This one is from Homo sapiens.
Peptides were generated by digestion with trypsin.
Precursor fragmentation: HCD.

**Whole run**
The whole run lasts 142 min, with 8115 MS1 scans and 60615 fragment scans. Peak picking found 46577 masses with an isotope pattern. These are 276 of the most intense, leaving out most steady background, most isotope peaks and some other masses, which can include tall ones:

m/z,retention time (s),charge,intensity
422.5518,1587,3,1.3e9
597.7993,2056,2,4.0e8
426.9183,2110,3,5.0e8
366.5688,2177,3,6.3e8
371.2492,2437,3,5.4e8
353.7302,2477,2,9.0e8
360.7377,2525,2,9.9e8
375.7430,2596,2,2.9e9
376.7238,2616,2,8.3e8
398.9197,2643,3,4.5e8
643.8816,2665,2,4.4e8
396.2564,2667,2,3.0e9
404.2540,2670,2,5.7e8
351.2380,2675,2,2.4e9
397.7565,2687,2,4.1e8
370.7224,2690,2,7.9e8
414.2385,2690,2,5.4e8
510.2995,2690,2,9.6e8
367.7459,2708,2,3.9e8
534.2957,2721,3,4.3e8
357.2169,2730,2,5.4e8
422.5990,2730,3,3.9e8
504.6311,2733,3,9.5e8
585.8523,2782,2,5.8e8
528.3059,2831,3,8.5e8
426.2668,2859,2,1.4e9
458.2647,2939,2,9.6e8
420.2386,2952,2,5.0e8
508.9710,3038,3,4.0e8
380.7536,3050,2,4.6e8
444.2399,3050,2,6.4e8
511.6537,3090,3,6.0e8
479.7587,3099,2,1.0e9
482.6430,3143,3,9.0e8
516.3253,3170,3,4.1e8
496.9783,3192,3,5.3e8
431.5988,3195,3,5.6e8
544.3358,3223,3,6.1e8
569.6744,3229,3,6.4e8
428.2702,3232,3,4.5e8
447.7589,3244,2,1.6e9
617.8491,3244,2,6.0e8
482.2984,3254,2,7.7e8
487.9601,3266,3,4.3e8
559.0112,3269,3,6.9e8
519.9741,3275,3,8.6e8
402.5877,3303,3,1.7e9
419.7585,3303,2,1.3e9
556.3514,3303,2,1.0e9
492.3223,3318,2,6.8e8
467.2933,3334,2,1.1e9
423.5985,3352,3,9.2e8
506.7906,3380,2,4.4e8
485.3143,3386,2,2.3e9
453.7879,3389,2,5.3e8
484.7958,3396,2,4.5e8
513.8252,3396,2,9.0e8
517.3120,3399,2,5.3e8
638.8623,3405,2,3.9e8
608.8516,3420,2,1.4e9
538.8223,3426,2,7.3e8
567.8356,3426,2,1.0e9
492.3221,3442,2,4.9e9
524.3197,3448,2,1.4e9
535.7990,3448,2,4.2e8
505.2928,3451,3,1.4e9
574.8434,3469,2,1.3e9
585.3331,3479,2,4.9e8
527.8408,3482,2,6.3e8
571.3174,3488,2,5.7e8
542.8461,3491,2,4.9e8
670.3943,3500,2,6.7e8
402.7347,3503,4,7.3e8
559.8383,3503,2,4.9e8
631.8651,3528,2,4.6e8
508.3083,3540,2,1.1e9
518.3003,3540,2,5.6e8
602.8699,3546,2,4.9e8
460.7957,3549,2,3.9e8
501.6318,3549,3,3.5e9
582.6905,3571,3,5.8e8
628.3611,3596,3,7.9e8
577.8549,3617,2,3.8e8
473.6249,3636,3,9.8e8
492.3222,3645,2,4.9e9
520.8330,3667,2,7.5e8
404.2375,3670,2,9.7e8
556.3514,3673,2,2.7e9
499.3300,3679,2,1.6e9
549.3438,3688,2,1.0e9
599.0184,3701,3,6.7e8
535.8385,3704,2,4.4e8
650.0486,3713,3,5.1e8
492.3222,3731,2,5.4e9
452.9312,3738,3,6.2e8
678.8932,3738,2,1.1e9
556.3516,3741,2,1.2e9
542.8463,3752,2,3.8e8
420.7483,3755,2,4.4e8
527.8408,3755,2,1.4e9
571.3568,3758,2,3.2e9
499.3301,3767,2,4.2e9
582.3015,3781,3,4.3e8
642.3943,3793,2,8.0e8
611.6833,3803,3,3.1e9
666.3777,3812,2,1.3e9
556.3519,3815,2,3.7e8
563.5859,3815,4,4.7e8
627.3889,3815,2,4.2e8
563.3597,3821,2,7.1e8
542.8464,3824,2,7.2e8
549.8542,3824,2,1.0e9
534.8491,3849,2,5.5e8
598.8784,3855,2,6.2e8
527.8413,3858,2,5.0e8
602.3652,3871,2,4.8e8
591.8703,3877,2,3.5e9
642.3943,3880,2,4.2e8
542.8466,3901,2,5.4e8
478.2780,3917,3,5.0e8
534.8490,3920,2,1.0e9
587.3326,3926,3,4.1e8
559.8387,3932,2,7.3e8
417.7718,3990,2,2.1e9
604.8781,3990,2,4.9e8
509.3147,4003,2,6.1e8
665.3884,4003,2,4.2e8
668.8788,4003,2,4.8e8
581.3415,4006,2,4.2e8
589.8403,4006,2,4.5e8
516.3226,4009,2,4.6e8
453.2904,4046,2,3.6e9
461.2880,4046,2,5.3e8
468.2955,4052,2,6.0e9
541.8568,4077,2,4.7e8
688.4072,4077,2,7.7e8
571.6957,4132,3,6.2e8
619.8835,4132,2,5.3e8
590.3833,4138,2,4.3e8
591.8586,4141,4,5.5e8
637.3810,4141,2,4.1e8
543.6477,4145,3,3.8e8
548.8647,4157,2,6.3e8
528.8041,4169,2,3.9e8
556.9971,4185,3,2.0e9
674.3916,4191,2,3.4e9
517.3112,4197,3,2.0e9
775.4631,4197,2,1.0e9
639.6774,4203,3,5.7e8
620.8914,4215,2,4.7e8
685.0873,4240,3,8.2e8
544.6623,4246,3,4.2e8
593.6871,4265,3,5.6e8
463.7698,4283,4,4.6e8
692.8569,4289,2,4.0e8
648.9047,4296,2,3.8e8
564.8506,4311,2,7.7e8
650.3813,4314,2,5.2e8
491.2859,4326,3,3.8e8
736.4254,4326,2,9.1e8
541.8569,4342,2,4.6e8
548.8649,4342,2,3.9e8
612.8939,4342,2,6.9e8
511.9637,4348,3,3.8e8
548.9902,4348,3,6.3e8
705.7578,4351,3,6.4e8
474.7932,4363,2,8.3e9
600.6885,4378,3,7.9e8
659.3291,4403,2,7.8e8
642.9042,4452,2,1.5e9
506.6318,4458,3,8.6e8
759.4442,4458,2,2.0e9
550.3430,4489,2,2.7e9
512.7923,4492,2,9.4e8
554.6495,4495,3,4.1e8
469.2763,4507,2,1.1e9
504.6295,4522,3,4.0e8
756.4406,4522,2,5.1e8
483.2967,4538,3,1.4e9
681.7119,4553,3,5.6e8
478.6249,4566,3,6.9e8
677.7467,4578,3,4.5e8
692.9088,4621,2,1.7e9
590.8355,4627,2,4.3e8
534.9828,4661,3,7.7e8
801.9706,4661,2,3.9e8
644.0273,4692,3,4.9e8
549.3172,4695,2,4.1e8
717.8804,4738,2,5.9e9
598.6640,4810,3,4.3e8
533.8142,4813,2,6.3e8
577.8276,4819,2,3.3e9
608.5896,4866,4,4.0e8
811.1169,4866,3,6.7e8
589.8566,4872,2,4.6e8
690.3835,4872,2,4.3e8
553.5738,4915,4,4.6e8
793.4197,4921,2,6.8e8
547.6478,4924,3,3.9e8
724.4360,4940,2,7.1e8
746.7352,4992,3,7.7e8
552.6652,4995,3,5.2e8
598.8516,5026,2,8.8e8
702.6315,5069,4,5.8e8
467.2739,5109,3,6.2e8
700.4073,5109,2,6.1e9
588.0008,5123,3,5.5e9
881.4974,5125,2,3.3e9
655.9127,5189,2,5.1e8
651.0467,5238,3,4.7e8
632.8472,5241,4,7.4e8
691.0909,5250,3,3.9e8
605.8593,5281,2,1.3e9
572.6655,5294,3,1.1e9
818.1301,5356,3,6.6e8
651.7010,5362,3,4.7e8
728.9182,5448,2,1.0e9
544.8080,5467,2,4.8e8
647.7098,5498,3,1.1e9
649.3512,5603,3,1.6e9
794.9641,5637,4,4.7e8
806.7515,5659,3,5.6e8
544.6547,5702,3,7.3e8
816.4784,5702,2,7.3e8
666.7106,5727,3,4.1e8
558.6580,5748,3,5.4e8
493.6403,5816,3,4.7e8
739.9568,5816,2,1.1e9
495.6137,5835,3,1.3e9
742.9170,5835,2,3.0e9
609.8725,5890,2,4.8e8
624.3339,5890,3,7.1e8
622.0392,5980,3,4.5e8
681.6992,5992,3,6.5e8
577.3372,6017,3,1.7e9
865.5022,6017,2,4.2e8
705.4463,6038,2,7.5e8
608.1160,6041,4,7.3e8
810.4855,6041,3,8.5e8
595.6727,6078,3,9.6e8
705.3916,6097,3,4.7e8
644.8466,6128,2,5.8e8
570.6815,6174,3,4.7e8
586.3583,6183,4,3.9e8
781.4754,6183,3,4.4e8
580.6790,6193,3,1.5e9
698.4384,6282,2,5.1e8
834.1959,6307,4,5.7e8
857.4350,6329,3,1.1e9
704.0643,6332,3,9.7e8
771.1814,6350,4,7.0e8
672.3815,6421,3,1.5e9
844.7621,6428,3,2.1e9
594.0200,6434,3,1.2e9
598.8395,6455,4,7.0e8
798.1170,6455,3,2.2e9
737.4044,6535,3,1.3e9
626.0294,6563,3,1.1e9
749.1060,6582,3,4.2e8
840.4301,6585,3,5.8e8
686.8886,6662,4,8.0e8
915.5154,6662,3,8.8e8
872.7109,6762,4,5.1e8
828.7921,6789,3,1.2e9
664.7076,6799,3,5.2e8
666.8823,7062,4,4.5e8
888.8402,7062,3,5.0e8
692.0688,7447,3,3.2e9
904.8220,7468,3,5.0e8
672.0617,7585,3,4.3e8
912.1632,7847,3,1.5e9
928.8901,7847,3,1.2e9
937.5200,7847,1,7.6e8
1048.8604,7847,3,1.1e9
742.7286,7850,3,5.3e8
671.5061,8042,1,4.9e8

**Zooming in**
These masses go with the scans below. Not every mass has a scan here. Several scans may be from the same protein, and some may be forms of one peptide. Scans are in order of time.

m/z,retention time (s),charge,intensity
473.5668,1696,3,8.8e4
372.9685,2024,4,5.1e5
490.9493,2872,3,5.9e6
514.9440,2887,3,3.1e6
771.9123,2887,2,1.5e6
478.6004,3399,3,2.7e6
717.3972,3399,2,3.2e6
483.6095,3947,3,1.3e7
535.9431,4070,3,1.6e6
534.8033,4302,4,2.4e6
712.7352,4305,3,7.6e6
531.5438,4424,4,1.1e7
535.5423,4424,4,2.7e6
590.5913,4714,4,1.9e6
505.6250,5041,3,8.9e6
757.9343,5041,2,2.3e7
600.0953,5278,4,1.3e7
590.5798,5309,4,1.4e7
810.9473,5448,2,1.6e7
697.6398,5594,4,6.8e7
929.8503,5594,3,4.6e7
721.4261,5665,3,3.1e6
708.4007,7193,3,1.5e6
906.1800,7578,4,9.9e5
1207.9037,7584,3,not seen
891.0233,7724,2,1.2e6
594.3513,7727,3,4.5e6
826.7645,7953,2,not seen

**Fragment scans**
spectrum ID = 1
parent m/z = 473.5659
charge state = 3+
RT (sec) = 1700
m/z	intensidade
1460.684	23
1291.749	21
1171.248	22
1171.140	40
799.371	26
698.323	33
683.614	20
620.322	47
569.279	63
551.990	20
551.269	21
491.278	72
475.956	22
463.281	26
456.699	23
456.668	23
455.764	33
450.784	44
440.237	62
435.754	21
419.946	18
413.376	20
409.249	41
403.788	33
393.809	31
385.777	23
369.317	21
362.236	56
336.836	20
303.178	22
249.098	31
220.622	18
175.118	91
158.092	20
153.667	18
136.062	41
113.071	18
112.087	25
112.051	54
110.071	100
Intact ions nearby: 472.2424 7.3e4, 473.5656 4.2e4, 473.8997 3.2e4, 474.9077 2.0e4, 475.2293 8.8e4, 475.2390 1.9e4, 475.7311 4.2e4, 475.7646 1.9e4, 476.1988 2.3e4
Fragment annotation: y1 (175.118); y2 (303.178); y3 (440.237); y3^2 (220.622); y4 (569.279); y5 (698.323); y6 (799.371); b1 (362.236); b2 (491.278); b3 (620.322); y1-17 (158.092); y4-18 (551.269); a2 (463.281); imm. H (110.071); imm. R-17 (112.087)
Candidate: (tmtpro)-GEETEEHQR
Conf.: 99%
Alternatives: none

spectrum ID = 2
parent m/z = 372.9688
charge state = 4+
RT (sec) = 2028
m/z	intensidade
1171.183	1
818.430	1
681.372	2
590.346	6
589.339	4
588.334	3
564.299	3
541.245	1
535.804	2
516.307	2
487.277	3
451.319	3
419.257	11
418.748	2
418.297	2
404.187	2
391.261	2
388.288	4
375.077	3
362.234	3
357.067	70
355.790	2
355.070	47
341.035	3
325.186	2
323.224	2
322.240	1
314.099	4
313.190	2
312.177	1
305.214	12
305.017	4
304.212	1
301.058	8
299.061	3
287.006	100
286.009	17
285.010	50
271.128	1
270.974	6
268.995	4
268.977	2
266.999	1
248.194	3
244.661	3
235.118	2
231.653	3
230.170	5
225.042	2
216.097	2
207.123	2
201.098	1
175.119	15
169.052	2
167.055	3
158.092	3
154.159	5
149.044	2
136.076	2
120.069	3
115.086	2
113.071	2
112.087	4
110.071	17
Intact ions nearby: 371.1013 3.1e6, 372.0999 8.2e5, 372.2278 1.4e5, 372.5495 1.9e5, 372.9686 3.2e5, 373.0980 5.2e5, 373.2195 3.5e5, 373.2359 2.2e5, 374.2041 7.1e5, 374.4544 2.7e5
Fragment annotation: y1 (175.119); y2 (312.177); y5^2 (487.277); y5^3 (325.186); y6^2 (535.804); b1 (419.257); b2 (516.307); b5^2 (589.339); y1-17 (158.092); a1 (391.261); imm. H (110.071); imm. R-17 (112.087); intact tag (305.214)
Candidate: (tmtpro)-NPNDK(tmtpro)HR
Conf.: 55%
Alternatives: none

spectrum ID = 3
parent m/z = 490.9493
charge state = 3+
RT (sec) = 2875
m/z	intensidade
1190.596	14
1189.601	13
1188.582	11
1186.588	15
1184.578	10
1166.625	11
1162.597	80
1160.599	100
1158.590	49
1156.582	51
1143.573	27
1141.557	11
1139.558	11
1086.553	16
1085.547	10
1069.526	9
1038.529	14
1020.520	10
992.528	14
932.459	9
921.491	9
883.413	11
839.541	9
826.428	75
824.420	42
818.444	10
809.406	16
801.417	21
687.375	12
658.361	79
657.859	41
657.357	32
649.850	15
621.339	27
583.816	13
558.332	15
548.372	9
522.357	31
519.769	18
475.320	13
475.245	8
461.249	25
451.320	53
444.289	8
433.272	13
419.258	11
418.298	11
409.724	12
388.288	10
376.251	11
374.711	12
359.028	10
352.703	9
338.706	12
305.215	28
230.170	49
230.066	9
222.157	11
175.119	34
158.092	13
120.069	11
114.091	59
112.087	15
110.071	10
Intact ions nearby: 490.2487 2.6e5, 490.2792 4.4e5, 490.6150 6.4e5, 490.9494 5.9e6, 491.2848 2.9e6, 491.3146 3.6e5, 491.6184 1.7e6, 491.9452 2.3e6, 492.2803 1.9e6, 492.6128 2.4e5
Fragment annotation: y1 (451.320); y2 (522.357); b3^2 (352.703); b4 (818.444); b4^2 (409.724); b5^2 (475.245); b6 (1020.520); b2-17 (558.332); b3-17 (687.375); b4-17 (801.417); b5-17 (932.459); a6 (992.528); imm. R-17 (112.087); intact tag (305.215)
Candidate: (tmtpro)-RNENMAK(tmtpro)
Conf.: 90%
Alternatives: none

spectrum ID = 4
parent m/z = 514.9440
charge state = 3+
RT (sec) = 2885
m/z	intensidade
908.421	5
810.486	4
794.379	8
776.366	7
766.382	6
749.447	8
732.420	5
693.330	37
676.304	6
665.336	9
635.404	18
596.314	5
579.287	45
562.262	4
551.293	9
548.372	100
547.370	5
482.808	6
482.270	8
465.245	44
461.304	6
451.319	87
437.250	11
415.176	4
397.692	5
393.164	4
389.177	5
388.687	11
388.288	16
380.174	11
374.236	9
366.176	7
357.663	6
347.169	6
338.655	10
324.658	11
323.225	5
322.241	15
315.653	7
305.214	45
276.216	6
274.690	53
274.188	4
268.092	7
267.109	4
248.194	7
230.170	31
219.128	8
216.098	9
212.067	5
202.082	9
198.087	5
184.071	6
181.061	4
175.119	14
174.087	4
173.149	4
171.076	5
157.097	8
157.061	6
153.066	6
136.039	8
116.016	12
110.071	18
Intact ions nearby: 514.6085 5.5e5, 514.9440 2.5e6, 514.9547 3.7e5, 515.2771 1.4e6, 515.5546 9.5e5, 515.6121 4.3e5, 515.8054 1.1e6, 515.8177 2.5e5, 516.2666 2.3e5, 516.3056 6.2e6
Fragment annotation: y1 (451.319); y2 (548.372); y2^2 (274.690); y3 (635.404); y4 (749.447); b1 (465.245); b2 (579.287); b3 (693.330); b4 (794.379); b5 (908.421); y4-17 (732.420); b2-17 (562.262); b3-17 (676.304); b4-18 (776.366); a1 (437.250); a2 (551.293); a3 (665.336); a4 (766.382); internal NS-28 (174.087); internal NS-18 (184.071); internal NT-18 (198.087); internal NS (202.082); internal NT (216.098); intact tag (305.214)
Candidate: (tmtpro)-C(cam)NNTNSPK(tmtpro)
Conf.: 99%
Alternatives: none

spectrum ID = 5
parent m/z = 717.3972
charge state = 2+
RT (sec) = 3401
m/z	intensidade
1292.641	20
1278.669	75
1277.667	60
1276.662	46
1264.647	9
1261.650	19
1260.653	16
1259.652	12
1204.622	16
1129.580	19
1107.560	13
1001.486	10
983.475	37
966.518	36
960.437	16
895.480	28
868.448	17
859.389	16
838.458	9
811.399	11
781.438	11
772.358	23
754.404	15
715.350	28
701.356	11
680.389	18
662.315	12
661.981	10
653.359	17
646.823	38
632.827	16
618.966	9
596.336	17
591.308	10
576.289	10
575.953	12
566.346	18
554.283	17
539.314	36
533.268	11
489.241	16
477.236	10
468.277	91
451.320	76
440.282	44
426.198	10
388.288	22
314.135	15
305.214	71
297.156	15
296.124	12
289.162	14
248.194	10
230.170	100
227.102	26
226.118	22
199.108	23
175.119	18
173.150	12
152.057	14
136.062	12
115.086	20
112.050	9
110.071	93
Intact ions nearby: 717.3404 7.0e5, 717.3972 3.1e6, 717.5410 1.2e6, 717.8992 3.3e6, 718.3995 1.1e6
Fragment annotation: y1 (451.320); y2 (566.346); y3 (680.389); y4 (781.438); y5 (838.458); y6 (895.480); y7 (966.518); b1 (468.277); b2 (539.314); b3 (596.336); b4 (653.359); b5 (754.404); b6 (868.448); b7 (983.475); a1 (440.282); intact tag (305.214)
Candidate: (tmtpro)-YAGGTNDK(tmtpro)
Conf.: 99%
Alternatives: none

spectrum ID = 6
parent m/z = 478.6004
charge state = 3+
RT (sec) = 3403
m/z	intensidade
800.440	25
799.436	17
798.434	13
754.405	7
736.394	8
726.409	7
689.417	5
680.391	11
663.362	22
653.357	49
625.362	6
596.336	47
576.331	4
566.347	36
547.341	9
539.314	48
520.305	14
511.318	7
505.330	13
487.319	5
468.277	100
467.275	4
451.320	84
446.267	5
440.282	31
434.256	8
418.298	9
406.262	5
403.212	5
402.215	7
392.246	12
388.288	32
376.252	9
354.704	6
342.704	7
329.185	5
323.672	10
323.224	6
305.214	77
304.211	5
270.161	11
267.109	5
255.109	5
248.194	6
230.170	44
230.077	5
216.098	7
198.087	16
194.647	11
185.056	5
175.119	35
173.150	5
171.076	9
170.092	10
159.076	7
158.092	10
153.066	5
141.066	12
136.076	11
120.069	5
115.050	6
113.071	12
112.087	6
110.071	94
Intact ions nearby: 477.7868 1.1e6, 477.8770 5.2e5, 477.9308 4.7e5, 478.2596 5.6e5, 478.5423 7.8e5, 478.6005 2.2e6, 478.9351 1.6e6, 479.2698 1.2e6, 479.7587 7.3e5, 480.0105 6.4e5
The same neutral mass as scan 5, in a different charge state and at about the same time. Recurring here: that scan's b1, b2, b3, b4, b5, y1, y2 and y3.
Fragment annotation: y1 (451.320); y2 (566.347); y3 (680.391); b1 (468.277); b2 (539.314); b3 (596.336); b4 (653.357); b5 (754.405); y3-17 (663.362); b5-18 (736.394); a1 (440.282); a2 (511.318); a4 (625.362); a5 (726.409); internal GG (115.050); internal GT-18 (141.066); internal GT (159.076); internal TN-18 (198.087); internal TN (216.098); internal ND (230.077); imm. Y (136.076); intact tag (305.214)
Candidate: (tmtpro)-YAGGTNDK(tmtpro)
Conf.: 99%
Alternatives: none

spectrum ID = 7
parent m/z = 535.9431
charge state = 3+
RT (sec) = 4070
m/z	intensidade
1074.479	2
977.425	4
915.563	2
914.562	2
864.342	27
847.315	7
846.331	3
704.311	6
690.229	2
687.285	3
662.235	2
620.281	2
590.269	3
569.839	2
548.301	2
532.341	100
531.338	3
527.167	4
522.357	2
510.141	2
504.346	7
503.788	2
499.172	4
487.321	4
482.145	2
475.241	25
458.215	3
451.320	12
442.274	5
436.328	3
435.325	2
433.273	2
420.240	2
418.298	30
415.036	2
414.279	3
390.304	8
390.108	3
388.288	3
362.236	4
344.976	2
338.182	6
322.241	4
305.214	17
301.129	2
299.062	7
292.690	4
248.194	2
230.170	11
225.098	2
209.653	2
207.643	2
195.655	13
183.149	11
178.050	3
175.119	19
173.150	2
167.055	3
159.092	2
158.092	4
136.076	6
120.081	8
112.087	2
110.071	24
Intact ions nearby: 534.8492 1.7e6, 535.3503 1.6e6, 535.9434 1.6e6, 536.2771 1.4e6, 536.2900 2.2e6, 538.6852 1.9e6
Fragment annotation: y1 (175.119); y2 (338.182); y3 (475.241); y4 (590.269); y5 (704.311); y6 (864.342); y7 (977.425); y8 (1074.479); b1 (418.298); b2 (532.341); y1-17 (158.092); y3-17 (458.215); y5-17 (687.285); y6-18 (846.331); y6-17 (847.315); a1 (390.304); a2 (504.346); internal HY (301.129); internal C(cam)ND (390.108); internal C(cam)NDH (527.167); imm. H (110.071); imm. R-17 (112.087); imm. Y (136.076); intact tag (305.214)
Candidate: (tmtpro)-INPIC(cam)NDHYR
Conf.: 99%
Alternatives: none

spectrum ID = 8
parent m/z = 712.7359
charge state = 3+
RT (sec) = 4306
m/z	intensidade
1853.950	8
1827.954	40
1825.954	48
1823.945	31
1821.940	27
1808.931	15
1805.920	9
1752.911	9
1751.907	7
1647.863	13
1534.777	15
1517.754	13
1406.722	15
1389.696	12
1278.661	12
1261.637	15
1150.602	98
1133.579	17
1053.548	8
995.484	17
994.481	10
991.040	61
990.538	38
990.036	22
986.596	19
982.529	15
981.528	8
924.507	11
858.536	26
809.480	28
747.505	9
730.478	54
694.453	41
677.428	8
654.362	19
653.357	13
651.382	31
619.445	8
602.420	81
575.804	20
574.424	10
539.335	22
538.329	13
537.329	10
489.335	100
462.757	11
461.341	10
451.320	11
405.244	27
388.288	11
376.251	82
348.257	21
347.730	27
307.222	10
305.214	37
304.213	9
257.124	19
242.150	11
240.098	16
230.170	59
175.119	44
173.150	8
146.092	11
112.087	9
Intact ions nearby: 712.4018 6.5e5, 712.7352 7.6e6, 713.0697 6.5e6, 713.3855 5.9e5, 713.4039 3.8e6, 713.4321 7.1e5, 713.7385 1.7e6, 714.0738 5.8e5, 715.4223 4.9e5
Fragment annotation: y1 (175.119); y2^2 (304.213); y3 (694.453); y3^2 (347.730); y4 (809.480); y4^2 (405.244); y5 (924.507); y5^2 (462.757); y6 (1053.548); y7 (1150.602); y7^2 (575.804); y8 (1278.661); y9 (1406.722); y10 (1534.777); y11 (1647.863); b1 (376.251); b2 (489.335); b3 (602.420); b4 (730.478); b5 (858.536); b6 (986.596); y3-17 (677.428); y7-17 (1133.579); y8-17 (1261.637); y9-17 (1389.696); y10-17 (1517.754); a1 (348.257); a2 (461.341); a3 (574.424); internal LQ (242.150); internal QQ (257.124); imm. R-17 (112.087); intact tag (305.214)
Candidate: (tmtpro)-ALLQQQPEDDSK(tmtpro)R
Conf.: 99%
Alternatives: none

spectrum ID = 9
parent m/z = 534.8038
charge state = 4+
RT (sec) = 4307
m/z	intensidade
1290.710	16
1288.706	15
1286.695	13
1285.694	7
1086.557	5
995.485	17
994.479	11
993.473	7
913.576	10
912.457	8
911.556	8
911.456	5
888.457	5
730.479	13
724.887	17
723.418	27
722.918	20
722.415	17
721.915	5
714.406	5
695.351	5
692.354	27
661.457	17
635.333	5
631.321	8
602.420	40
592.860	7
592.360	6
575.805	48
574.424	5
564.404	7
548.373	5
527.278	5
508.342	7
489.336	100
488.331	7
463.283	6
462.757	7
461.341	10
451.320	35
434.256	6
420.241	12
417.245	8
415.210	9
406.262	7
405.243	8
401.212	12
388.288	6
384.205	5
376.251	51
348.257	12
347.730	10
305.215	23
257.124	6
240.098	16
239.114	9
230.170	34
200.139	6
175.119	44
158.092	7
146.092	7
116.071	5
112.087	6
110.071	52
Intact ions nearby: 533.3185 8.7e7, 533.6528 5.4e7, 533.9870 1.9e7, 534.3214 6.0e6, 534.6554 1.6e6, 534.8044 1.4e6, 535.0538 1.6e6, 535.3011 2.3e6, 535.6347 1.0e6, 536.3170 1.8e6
Same neutral mass as scan 8, in a different charge state and at about the same time. Shared peaks include that scan's b2, b3, b4, y1, y3^2, y4^2, y5^2 and y7^2.
Fragment annotation: y1 (175.119); y3^2 (347.730); y4^2 (405.243); y5^2 (462.757); y6^2 (527.278); y7^2 (575.805); y7^3 (384.205); b1 (376.251); b2 (489.336); b3 (602.420); b4 (730.479); y1-17 (158.092); y8-17^2 (631.321); y9-17^2 (695.351); a1 (348.257); a2 (461.341); a3 (574.424); internal QQ (257.124); imm. R-17 (112.087); intact tag (305.215)
Candidate: (tmtpro)-ALLQQQPEDDSK(tmtpro)R
Conf.: 99%
Alternatives: none

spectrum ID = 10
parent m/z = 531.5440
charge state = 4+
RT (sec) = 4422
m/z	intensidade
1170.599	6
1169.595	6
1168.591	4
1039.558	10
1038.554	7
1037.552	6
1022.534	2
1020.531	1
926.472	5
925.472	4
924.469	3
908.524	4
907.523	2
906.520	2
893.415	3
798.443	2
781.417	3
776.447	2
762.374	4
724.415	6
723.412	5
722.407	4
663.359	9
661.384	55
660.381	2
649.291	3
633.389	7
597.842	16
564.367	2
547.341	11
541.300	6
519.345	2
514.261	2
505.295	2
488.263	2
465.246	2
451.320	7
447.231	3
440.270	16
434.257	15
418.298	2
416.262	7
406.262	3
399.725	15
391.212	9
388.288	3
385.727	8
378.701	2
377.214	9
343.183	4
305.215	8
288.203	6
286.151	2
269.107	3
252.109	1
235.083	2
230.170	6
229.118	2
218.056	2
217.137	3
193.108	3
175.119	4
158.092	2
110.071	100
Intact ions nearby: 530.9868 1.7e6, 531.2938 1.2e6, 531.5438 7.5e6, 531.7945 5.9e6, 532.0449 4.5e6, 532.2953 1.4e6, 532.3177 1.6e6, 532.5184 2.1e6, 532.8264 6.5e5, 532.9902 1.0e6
Fragment annotation: y1 (451.320); y5^2 (440.270); y7^2 (541.300); y8^2 (597.842); y9^2 (663.359); y10^3 (488.263); b1 (434.257); b2 (547.341); b3 (661.384); b4 (798.443); b4^2 (399.725); b5^2 (465.246); b4-17 (781.417); b4-17^2 (391.212); a1 (406.262); a2 (519.345); a3 (633.389); internal NH (252.109); internal HM (269.107); imm. H (110.071); intact tag (305.215)
Candidate: (tmtpro)-ELNHMLSDTGNRK(tmtpro)
Conf.: 99%
Alternatives: none

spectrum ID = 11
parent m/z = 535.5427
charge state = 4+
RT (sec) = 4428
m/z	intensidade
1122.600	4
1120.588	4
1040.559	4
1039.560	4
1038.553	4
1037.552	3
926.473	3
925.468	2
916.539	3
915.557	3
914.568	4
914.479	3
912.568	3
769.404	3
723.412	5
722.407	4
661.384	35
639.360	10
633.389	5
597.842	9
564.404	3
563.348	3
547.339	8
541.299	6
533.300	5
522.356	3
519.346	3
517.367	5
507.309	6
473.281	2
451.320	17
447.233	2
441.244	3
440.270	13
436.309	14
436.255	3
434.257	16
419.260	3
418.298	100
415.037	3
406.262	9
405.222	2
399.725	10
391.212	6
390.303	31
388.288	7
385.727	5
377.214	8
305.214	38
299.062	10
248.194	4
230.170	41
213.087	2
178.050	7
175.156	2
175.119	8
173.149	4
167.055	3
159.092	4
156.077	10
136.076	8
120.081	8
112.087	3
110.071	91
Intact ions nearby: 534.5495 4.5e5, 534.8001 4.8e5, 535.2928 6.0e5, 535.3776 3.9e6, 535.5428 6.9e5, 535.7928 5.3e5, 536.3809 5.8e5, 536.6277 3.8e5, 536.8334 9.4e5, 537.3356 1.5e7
Compared with scan 10, this peptide measures about 15.99 Da heavier. Shared peaks include scan 10's b1, b2, b3, b4^2, y1, y5^2, y7^2 and y8^2.
Fragment annotation: y1 (451.320); y5^2 (440.270); y7^2 (541.299); y8^2 (597.842); b1 (434.257); b2 (547.339); b3 (661.384); b4^2 (399.725); b4-17^2 (391.212); b6-18 (1040.559); a1 (406.262); a2 (519.346); a3 (633.389); imm. H (110.071); imm. R-17 (112.087); intact tag (305.214)
Candidate: (tmtpro)-ELNHM(ox)LSDTGNRK(tmtpro)
Conf.: 99%
Alternatives: none

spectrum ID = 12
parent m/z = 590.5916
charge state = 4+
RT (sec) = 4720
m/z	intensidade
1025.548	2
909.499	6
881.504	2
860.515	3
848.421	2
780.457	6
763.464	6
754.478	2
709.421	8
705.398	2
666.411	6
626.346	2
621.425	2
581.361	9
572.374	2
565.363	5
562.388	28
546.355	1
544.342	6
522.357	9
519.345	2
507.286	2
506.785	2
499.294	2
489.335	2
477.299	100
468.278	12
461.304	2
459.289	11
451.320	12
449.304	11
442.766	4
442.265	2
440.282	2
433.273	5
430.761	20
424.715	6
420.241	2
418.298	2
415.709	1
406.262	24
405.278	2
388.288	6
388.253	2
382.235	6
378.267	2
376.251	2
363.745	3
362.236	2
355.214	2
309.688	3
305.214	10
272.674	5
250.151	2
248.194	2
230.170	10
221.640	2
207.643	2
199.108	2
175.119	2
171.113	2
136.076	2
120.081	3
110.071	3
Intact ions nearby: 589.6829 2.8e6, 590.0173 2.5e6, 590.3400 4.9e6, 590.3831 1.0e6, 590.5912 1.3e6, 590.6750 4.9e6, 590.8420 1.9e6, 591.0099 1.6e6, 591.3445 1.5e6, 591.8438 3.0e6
Fragment annotation: y1 (451.320); y2 (522.357); b1^2 (221.640); b2 (499.294); b2^2 (250.151); b5 (848.421); b5^2 (424.715); b5-18^2 (415.709); imm. H (110.071); imm. F (120.081); intact tag (305.214)
Candidate: (tmtpro)-HGFSDIK(tmtpro)VEDTAK(tmtpro)
Conf.: 90%
Alternatives: none
Apparently also in the isolation window: (tmtpro)-YIQAEPPTNK(tmtpro) (3+), giving y2 (565.363); b2 (581.361); y3 (666.411); b3 (709.421); y4 (763.464); b4 (780.457); y5 (860.515); b5 (909.499)

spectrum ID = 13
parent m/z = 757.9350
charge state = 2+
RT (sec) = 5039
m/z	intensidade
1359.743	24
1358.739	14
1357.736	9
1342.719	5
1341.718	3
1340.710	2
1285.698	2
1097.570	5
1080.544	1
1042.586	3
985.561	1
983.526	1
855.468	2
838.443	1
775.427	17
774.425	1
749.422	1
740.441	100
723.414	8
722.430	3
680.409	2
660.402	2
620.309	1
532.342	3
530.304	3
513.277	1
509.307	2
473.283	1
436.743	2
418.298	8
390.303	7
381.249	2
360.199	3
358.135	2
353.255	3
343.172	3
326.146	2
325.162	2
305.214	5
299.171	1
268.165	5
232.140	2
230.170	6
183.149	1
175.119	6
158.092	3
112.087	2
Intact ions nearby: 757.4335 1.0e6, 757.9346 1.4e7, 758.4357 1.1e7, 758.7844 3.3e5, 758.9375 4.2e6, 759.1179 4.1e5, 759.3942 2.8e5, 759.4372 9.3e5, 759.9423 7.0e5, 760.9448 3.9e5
Fragment annotation: y1 (175.119); y2 (232.140); y3 (360.199); y4 (473.283); y5 (530.304); y7 (740.441); y8 (855.468); y9 (983.526); y10 (1097.570); b1 (418.298); b2 (532.342); b3 (660.402); b4 (775.427); b6 (985.561); b7 (1042.586); y1-17 (158.092); y3-17 (343.172); y5-17 (513.277); y7-17 (723.414); y8-17 (838.443); y10-17 (1080.544); a1 (390.303); p-17^2 (749.422); internal PLG (268.165); internal GIQ (299.171); internal NQD (358.135); internal PLGI (381.249); internal PLGIQ (509.307); imm. R-17 (112.087); intact tag (305.214)
Candidate: (tmtpro)-INQDPLGIQGR
Conf.: 99%
Alternatives: none

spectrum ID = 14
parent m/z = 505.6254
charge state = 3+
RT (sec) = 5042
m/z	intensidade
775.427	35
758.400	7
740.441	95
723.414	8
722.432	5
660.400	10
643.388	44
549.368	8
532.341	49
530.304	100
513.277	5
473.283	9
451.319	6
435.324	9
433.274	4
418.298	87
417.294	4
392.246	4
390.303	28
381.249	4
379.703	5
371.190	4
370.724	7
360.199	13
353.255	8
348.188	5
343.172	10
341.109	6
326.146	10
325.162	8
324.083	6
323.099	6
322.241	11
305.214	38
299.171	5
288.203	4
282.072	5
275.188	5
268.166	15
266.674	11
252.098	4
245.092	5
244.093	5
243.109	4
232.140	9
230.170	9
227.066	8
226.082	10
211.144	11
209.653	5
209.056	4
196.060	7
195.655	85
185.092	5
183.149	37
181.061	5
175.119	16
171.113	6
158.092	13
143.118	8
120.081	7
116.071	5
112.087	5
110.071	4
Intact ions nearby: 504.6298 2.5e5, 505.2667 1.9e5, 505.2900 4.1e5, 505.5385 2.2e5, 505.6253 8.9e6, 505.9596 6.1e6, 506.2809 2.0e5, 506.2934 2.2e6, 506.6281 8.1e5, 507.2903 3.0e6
The same neutral mass as scan 13, in a different charge state and at about the same time. Recurring here: scan 13's b3, b4, y1, y2, y3, y4, y5 and y7.
Fragment annotation: y1 (175.119); y2 (232.140); y3 (360.199); y4 (473.283); y5 (530.304); y6 (643.388); y7 (740.441); y7^2 (370.724); b1 (418.298); b2 (532.341); b3 (660.400); b4 (775.427); y1-17 (158.092); y3-17 (343.172); y5-17 (513.277); y7-17 (723.414); b4-17 (758.400); a1 (390.303); internal LG-28 (143.118); internal LG (171.113); internal PL-28 (183.149); internal PL (211.144); internal NQ (243.109); internal QD (244.093); internal PLG (268.166); internal GIQ (299.171); internal PLGI (381.249); imm. R-17 (112.087); intact tag (305.214)
Candidate: (tmtpro)-INQDPLGIQGR
Conf.: 99%
Alternatives: none

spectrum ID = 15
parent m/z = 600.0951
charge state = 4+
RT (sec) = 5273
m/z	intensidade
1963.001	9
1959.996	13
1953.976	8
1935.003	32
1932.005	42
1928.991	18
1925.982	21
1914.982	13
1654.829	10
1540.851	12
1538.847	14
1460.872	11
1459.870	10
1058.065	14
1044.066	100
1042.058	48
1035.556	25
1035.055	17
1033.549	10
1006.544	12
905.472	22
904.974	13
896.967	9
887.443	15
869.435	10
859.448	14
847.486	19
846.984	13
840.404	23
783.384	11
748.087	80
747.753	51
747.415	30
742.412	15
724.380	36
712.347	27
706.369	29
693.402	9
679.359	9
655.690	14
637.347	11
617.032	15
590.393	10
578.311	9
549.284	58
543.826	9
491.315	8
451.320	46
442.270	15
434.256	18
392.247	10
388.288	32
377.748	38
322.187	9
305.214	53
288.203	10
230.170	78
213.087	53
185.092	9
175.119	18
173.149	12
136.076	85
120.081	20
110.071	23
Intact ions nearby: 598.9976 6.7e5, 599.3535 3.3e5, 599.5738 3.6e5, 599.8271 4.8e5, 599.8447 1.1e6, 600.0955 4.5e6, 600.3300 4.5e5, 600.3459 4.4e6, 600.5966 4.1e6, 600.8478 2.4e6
Fragment annotation: y1 (451.320); y3^2 (377.748); y4^2 (442.270); y10^3 (617.032); b1 (434.256); b2 (549.284); b3 (712.347); b4 (783.384); b5 (840.404); b7^2 (693.402); y2-17 (590.393); imm. F (120.081); imm. Y (136.076); intact tag (305.214)
Candidate: (tmtpro)-EDYAGLK(tmtpro)EEFRK(tmtpro)
Conf.: 99%
Alternatives: none

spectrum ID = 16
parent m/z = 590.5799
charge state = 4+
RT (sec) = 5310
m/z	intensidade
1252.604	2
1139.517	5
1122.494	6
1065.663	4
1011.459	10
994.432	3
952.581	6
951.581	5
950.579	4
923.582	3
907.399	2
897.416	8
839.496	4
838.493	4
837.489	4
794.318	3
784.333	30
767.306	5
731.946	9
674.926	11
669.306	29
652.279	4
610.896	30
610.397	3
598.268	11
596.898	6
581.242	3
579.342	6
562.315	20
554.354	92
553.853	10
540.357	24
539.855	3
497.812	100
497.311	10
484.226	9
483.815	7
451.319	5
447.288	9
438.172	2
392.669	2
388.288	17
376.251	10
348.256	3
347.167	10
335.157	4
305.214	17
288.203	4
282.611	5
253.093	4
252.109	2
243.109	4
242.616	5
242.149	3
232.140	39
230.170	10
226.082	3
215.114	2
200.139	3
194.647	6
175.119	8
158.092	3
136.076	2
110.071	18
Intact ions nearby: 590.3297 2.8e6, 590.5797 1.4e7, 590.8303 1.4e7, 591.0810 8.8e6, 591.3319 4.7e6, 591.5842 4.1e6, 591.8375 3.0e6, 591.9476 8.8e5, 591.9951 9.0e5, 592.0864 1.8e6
Fragment annotation: y1 (175.119); y2 (232.140); y3 (347.167); y4 (484.226); y4^2 (242.616); y5 (598.268); y6 (669.306); y6^2 (335.157); y7 (784.333); y7^2 (392.669); y8 (897.416); y9 (1011.459); y10 (1139.517); y11 (1252.604); b1 (376.251); b2 (447.288); b3 (562.315); b4^2 (497.812); b5^2 (554.354); b6^2 (610.896); b7^2 (674.926); b8^2 (731.946); y1-17 (158.092); y2-17 (215.114); y5-17 (581.242); y6-17 (652.279); y7-17 (767.306); y9-17 (994.432); y10-17 (1122.494); b10-17^2 (837.489); a1 (348.256); internal IQ (242.149); internal QN (243.109); internal NH (252.109); internal HD (253.093); internal DANH (438.172); imm. H (110.071); intact tag (305.214)
Candidate: (tmtpro)-AADK(tmtpro)LIQNLDANHDGR
Conf.: 99%
Alternatives: none

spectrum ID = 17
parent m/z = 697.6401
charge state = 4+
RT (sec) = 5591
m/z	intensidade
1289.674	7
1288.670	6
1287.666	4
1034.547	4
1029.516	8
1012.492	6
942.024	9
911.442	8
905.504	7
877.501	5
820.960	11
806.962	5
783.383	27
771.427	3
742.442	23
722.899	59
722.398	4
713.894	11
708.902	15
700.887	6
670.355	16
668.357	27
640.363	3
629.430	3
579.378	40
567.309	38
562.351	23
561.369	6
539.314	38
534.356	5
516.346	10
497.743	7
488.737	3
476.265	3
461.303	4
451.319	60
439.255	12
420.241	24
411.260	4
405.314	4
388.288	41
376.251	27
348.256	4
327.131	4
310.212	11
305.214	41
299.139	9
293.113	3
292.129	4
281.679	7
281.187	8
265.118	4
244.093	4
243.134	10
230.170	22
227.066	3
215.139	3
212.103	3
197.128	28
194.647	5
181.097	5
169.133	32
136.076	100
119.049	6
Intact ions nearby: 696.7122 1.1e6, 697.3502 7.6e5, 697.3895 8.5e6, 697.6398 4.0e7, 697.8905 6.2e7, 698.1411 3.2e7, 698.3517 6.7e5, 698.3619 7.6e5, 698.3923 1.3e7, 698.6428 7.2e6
Fragment annotation: y1 (451.319); y2 (579.378); y3 (742.442); y4 (905.504); y5 (1034.547); b1 (376.251); b2 (539.314); b3 (668.357); b4 (783.383); b5 (911.442); b6 (1012.492); b7^2 (722.899); b8^2 (771.427); b9^2 (820.960); b10^2 (877.501); b11^2 (942.024); y2-18 (561.369); y2-17 (562.351); y2-17^2 (281.679); b7-18^2 (713.894); a1 (348.256); a3 (640.363); internal PV-28 (169.133); internal PV (197.128); internal LE-28 (215.139); internal LE (243.134); internal DQ (244.093); internal YE-28 (265.118); internal YQ (292.129); internal YE (293.113); internal YY-28 (299.139); internal PVL (310.212); internal YY (327.131); internal PVLE (439.255); internal TK(tmtpro)-18 (516.346); internal TK(tmtpro) (534.356); internal K(tmtpro)PV (629.430); imm. Y (136.076); intact tag (305.214)
Candidate: (tmtpro)-AYEDQTK(tmtpro)PVLEYYQK(tmtpro)
Conf.: 99%
Alternatives: none

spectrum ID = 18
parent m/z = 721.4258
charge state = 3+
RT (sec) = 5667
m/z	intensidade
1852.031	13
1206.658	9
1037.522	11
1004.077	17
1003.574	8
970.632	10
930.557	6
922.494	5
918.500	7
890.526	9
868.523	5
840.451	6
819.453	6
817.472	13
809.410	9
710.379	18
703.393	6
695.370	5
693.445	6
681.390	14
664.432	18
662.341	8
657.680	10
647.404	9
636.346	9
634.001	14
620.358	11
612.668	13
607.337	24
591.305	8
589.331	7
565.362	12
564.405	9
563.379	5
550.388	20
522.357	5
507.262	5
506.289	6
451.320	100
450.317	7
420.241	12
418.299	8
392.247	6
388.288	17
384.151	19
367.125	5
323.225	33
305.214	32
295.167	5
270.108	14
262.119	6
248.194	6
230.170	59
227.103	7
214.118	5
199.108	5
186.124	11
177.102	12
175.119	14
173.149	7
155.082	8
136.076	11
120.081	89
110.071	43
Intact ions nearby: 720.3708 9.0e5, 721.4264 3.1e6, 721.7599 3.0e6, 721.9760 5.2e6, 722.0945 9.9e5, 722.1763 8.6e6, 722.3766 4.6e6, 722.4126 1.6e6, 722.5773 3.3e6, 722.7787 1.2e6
Fragment annotation: y1 (451.320); y2 (564.405); y3 (693.445); y4^2 (563.379); b1 (420.241); b3 (591.305); b4 (662.341); b5 (809.410); b6 (922.494); b7 (1037.522); a1 (392.247); imm. F (120.081); intact tag (305.214)
Candidate: (tmtpro)-DGNAFLDK(tmtpro)ELK(tmtpro)
Conf.: 99%
Alternatives: none
Apparently also in the isolation window: (tmtpro)-SNTPILVDGK(tmtpro)DVM(ox)PEVNK(tmtpro) (4+), giving b2 (506.289); y2 (565.362); b3 (607.337); y3 (664.432); b5 (817.472); y5 (890.526); b6 (930.557)

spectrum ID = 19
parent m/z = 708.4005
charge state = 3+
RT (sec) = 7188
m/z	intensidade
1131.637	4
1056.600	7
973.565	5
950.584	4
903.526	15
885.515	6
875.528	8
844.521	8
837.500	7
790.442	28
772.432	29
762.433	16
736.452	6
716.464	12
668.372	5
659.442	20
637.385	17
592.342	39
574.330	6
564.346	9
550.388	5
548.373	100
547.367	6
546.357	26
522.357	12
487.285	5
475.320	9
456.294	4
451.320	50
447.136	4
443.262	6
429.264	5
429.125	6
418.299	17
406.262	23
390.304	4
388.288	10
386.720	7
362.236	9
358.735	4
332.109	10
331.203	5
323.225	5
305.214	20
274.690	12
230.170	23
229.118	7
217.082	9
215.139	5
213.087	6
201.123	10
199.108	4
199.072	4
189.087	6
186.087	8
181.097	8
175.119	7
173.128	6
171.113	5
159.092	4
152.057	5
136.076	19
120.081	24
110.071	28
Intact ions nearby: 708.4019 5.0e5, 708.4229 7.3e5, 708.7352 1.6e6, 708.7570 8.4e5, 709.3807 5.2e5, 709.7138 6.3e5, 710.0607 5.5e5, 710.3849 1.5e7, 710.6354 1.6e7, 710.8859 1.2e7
Fragment annotation: y1 (451.320); y2 (548.373); y2^2 (274.690); b1 (406.262); b2 (592.342); b4 (790.442); b5 (903.526); b7 (1131.637); b2-18 (574.330); b4-18 (772.432); b5-18 (885.515); a2 (564.346); a5 (875.528); internal PT-28 (171.113); internal PT-18 (181.097); internal DT-28 (189.087); internal DT-18 (199.072); internal PT (199.108); internal LD-28 (201.123); internal TI (215.139); internal DT (217.082); internal LD (229.118); internal DTD (332.109); internal DTDD (447.136); imm. W (159.092); intact tag (305.214)
Candidate: (tmtpro)-TWPTILDTDDIPK(tmtpro)
Conf.: 99%
Alternatives: none
Apparently also in the isolation window: (tmtpro)-IQIGQETVITVDAK(tmtpro) (3+), giving y2 (522.357); b2 (546.357); y3 (637.385); b3 (659.442); b4 (716.464); y4 (736.452); y5 (837.500); b5 (844.521); y6 (950.584); b6 (973.565)

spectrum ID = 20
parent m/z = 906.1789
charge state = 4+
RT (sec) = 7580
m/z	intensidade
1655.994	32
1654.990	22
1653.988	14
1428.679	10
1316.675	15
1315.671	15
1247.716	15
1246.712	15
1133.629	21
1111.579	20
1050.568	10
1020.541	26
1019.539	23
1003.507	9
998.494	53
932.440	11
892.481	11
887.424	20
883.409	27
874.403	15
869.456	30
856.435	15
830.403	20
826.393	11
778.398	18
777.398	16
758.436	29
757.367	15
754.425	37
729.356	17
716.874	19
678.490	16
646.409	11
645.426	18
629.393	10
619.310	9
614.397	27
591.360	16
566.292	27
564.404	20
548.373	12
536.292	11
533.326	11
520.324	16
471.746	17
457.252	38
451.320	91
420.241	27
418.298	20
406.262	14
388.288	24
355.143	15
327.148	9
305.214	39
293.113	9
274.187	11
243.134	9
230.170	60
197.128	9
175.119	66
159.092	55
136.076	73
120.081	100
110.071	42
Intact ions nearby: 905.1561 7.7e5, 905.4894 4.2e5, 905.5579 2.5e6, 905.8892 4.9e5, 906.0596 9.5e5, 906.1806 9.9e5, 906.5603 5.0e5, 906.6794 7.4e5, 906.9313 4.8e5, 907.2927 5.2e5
Fragment annotation: y1 (175.119); y2 (274.187); y4 (520.324); y5 (591.360); y6 (754.425); y7 (869.456); y8 (998.494); y9 (1111.579); y11 (1315.671); b1 (406.262); b2 (566.292); b3 (729.356); b4 (830.403); b5 (887.424); b13^2 (826.393); b14^2 (883.409); b14-18^2 (874.403); internal LE (243.134); internal PPC(cam) (355.143); imm. H (110.071); imm. F (120.081); imm. Y (136.076); imm. W (159.092); intact tag (305.214); y11 13C (1316.675)
Candidate: (tmtpro)-TC(cam)YTGPGGTVEHSNPPC(cam)WGFLEDYAFVVR selected as M+1
Conf.: 99%
Alternatives: none

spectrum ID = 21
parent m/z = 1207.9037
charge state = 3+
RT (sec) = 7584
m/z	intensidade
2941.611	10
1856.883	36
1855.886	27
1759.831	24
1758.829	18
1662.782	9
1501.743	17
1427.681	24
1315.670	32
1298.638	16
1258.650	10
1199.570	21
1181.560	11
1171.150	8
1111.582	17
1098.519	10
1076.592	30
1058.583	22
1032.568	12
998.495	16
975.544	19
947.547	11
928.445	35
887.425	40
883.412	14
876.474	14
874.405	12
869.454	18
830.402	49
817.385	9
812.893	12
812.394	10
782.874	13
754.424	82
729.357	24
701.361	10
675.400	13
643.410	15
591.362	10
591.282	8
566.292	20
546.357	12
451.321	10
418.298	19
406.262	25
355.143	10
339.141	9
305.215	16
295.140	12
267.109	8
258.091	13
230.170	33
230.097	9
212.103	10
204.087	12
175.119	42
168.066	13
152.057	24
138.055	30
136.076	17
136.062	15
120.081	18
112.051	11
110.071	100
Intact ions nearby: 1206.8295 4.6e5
Fragment annotation: y1 (175.119); y5 (591.362); y6 (754.424); y7 (869.454); y8 (998.495); y9 (1111.582); y10 (1258.650); y11 (1315.670); y12 (1501.743); y14 (1758.829); y15 (1855.886); y15^2 (928.445); b1 (406.262); b2 (566.292); b3 (729.357); b4 (830.402); b5 (887.425); b8 (1098.519); b9 (1199.570); b10 (1298.638); b11 (1427.681); b12^2 (782.874); b14^2 (883.412); b4-18 (812.394); b9-18 (1181.560); b13-18^2 (817.385); b14-18^2 (874.405); a3 (701.361); internal NP (212.103); internal PC(cam)-28 (230.097); internal PC(cam) (258.091); internal EH (267.109); internal HSN (339.141); internal PPC(cam) (355.143); imm. H (110.071); imm. F (120.081); imm. Y (136.076); intact tag (305.215); y14 13C (1759.831); y15 13C (1856.883)
Candidate: (tmtpro)-TC(cam)YTGPGGTVEHSNPPC(cam)WGFLEDYAFVVR selected as M+1
Conf.: 99%
Alternatives: none

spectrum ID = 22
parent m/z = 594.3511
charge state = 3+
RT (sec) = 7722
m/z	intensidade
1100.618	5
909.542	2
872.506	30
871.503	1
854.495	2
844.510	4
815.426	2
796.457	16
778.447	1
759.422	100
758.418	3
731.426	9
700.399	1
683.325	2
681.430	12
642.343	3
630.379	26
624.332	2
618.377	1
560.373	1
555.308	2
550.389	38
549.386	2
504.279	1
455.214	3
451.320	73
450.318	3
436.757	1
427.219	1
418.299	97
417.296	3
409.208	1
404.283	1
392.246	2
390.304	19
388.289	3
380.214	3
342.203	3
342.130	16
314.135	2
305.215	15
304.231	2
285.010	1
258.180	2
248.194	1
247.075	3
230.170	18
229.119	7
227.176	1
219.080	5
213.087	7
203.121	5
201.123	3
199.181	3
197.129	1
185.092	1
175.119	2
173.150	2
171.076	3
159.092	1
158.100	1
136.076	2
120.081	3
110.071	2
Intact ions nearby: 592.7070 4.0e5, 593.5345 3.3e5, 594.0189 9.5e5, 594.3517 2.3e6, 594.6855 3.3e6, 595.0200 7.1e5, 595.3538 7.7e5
Fragment annotation: y1 (451.320); y2 (550.389); y3 (681.430); y4 (796.457); y5 (909.542); b1 (418.299); b3 (630.379); b4 (759.422); b5 (872.506); b7 (1100.618); y4-18 (778.447); b5-18 (854.495); a1 (390.304); a4 (731.426); a5 (844.510); internal PD-28 (185.092); internal II-28 (199.181); internal ID-28 (201.123); internal PD (213.087); internal DM-28 (219.080); internal II (227.176); internal ID (229.119); internal DM (247.075); internal PDE (342.130); internal IID (342.203); internal PDEI (455.214); internal PDEIID (683.325); intact tag (305.215)
Candidate: (tmtpro)-IPDEIIDMVK(tmtpro)
Conf.: 99%
Alternatives: none

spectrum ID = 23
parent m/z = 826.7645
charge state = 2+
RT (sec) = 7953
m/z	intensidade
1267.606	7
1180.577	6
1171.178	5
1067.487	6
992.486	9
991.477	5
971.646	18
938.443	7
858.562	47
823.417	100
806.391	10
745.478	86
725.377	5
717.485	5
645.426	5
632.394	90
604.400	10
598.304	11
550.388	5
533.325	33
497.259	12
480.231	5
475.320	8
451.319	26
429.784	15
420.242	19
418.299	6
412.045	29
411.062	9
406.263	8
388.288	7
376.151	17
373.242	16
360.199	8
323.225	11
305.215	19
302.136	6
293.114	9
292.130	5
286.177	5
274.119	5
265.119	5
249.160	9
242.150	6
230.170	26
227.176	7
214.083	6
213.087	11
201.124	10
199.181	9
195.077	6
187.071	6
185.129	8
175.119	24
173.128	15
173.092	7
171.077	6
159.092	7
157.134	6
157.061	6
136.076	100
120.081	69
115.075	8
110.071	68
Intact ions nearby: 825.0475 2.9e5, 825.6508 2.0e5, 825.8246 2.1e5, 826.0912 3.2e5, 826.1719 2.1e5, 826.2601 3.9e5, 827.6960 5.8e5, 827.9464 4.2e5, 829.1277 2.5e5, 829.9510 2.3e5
Fragment annotation: no assignments
Candidate: unknown
Seems to contain ions of: (tmtpro)-DLVILLYETALLSSGFSLEDPQTHANR (4+), giving y1 (175.119); y3 (360.199); y4 (497.259); b2 (533.325); y5 (598.304); b3 (632.394); b4 (745.478); y7 (823.417); b5 (858.562); y8 (938.443); b6 (971.646); y9 (1067.487); y10 (1180.577); y11 (1267.606)

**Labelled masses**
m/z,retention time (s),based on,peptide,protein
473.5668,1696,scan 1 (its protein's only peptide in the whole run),(tmtpro)-GEETEEHQR,PRR14L (rests on one peptide)
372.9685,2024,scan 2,(tmtpro)-NPNDK(tmtpro)HR (uncertain),"MRTFB, if the peptide is right"
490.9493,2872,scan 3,(tmtpro)-RNENMAK(tmtpro),SRP68
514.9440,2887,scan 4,(tmtpro)-C(cam)NNTNSPK(tmtpro),ITCH
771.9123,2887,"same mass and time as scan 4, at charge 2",(tmtpro)-C(cam)NNTNSPK(tmtpro),ITCH
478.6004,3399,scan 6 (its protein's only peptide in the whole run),(tmtpro)-YAGGTNDK(tmtpro),HEBP1 (rests on one peptide)
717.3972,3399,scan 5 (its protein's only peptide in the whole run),(tmtpro)-YAGGTNDK(tmtpro),HEBP1 (rests on one peptide)
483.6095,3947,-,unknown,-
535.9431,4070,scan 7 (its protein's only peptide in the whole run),(tmtpro)-INPIC(cam)NDHYR,PBK (rests on one peptide)
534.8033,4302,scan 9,(tmtpro)-ALLQQQPEDDSK(tmtpro)R,SRP68
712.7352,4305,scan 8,(tmtpro)-ALLQQQPEDDSK(tmtpro)R,SRP68
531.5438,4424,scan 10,(tmtpro)-ELNHMLSDTGNRK(tmtpro),S100A16
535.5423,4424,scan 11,(tmtpro)-ELNHM(ox)LSDTGNRK(tmtpro),S100A16
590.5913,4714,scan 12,(tmtpro)-HGFSDIK(tmtpro)VEDTAK(tmtpro),INTS9
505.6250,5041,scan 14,(tmtpro)-INQDPLGIQGR,NAGA
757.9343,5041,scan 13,(tmtpro)-INQDPLGIQGR,NAGA
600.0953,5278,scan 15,(tmtpro)-EDYAGLK(tmtpro)EEFRK(tmtpro),GSTO1
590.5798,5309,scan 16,(tmtpro)-AADK(tmtpro)LIQNLDANHDGR,S100A16
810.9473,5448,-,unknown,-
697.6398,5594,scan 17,(tmtpro)-AYEDQTK(tmtpro)PVLEYYQK(tmtpro),AK3
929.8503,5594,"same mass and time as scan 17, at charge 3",(tmtpro)-AYEDQTK(tmtpro)PVLEYYQK(tmtpro),AK3
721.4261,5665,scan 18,(tmtpro)-DGNAFLDK(tmtpro)ELK(tmtpro),INTS9
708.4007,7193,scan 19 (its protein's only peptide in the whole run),(tmtpro)-TWPTILDTDDIPK(tmtpro),DIP2A (rests on one peptide)
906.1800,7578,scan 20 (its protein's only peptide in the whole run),(tmtpro)-TC(cam)YTGPGGTVEHSNPPC(cam)WGFLEDYAFVVR selected as M+1,SPATA20 (rests on one peptide)
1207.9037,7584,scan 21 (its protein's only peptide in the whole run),(tmtpro)-TC(cam)YTGPGGTVEHSNPPC(cam)WGFLEDYAFVVR selected as M+1,SPATA20 (rests on one peptide)
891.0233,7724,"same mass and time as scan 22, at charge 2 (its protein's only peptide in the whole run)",(tmtpro)-IPDEIIDMVK(tmtpro),LSM4 (rests on one peptide)
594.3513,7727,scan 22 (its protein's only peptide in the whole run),(tmtpro)-IPDEIIDMVK(tmtpro),LSM4 (rests on one peptide)
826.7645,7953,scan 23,unknown,-

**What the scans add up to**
- Scans 3, 8 and 9: 2 peptides of Signal recognition particle subunit SRP68 (SRP68, Q9UHB9). These scans cover residues 394-400 and 405-417 of its 627 residues.
- Scans 10, 11 and 16: 2 peptides of Protein S100-A16 (S100A16, Q96FQ6). These scans cover residues 45-73 of its 103 residues.
- Scans 12 and 18: 2 peptides of Integrator complex subunit 9 (INTS9, Q9NV88). These scans cover residues 59-69 and 601-613 of its 658 residues.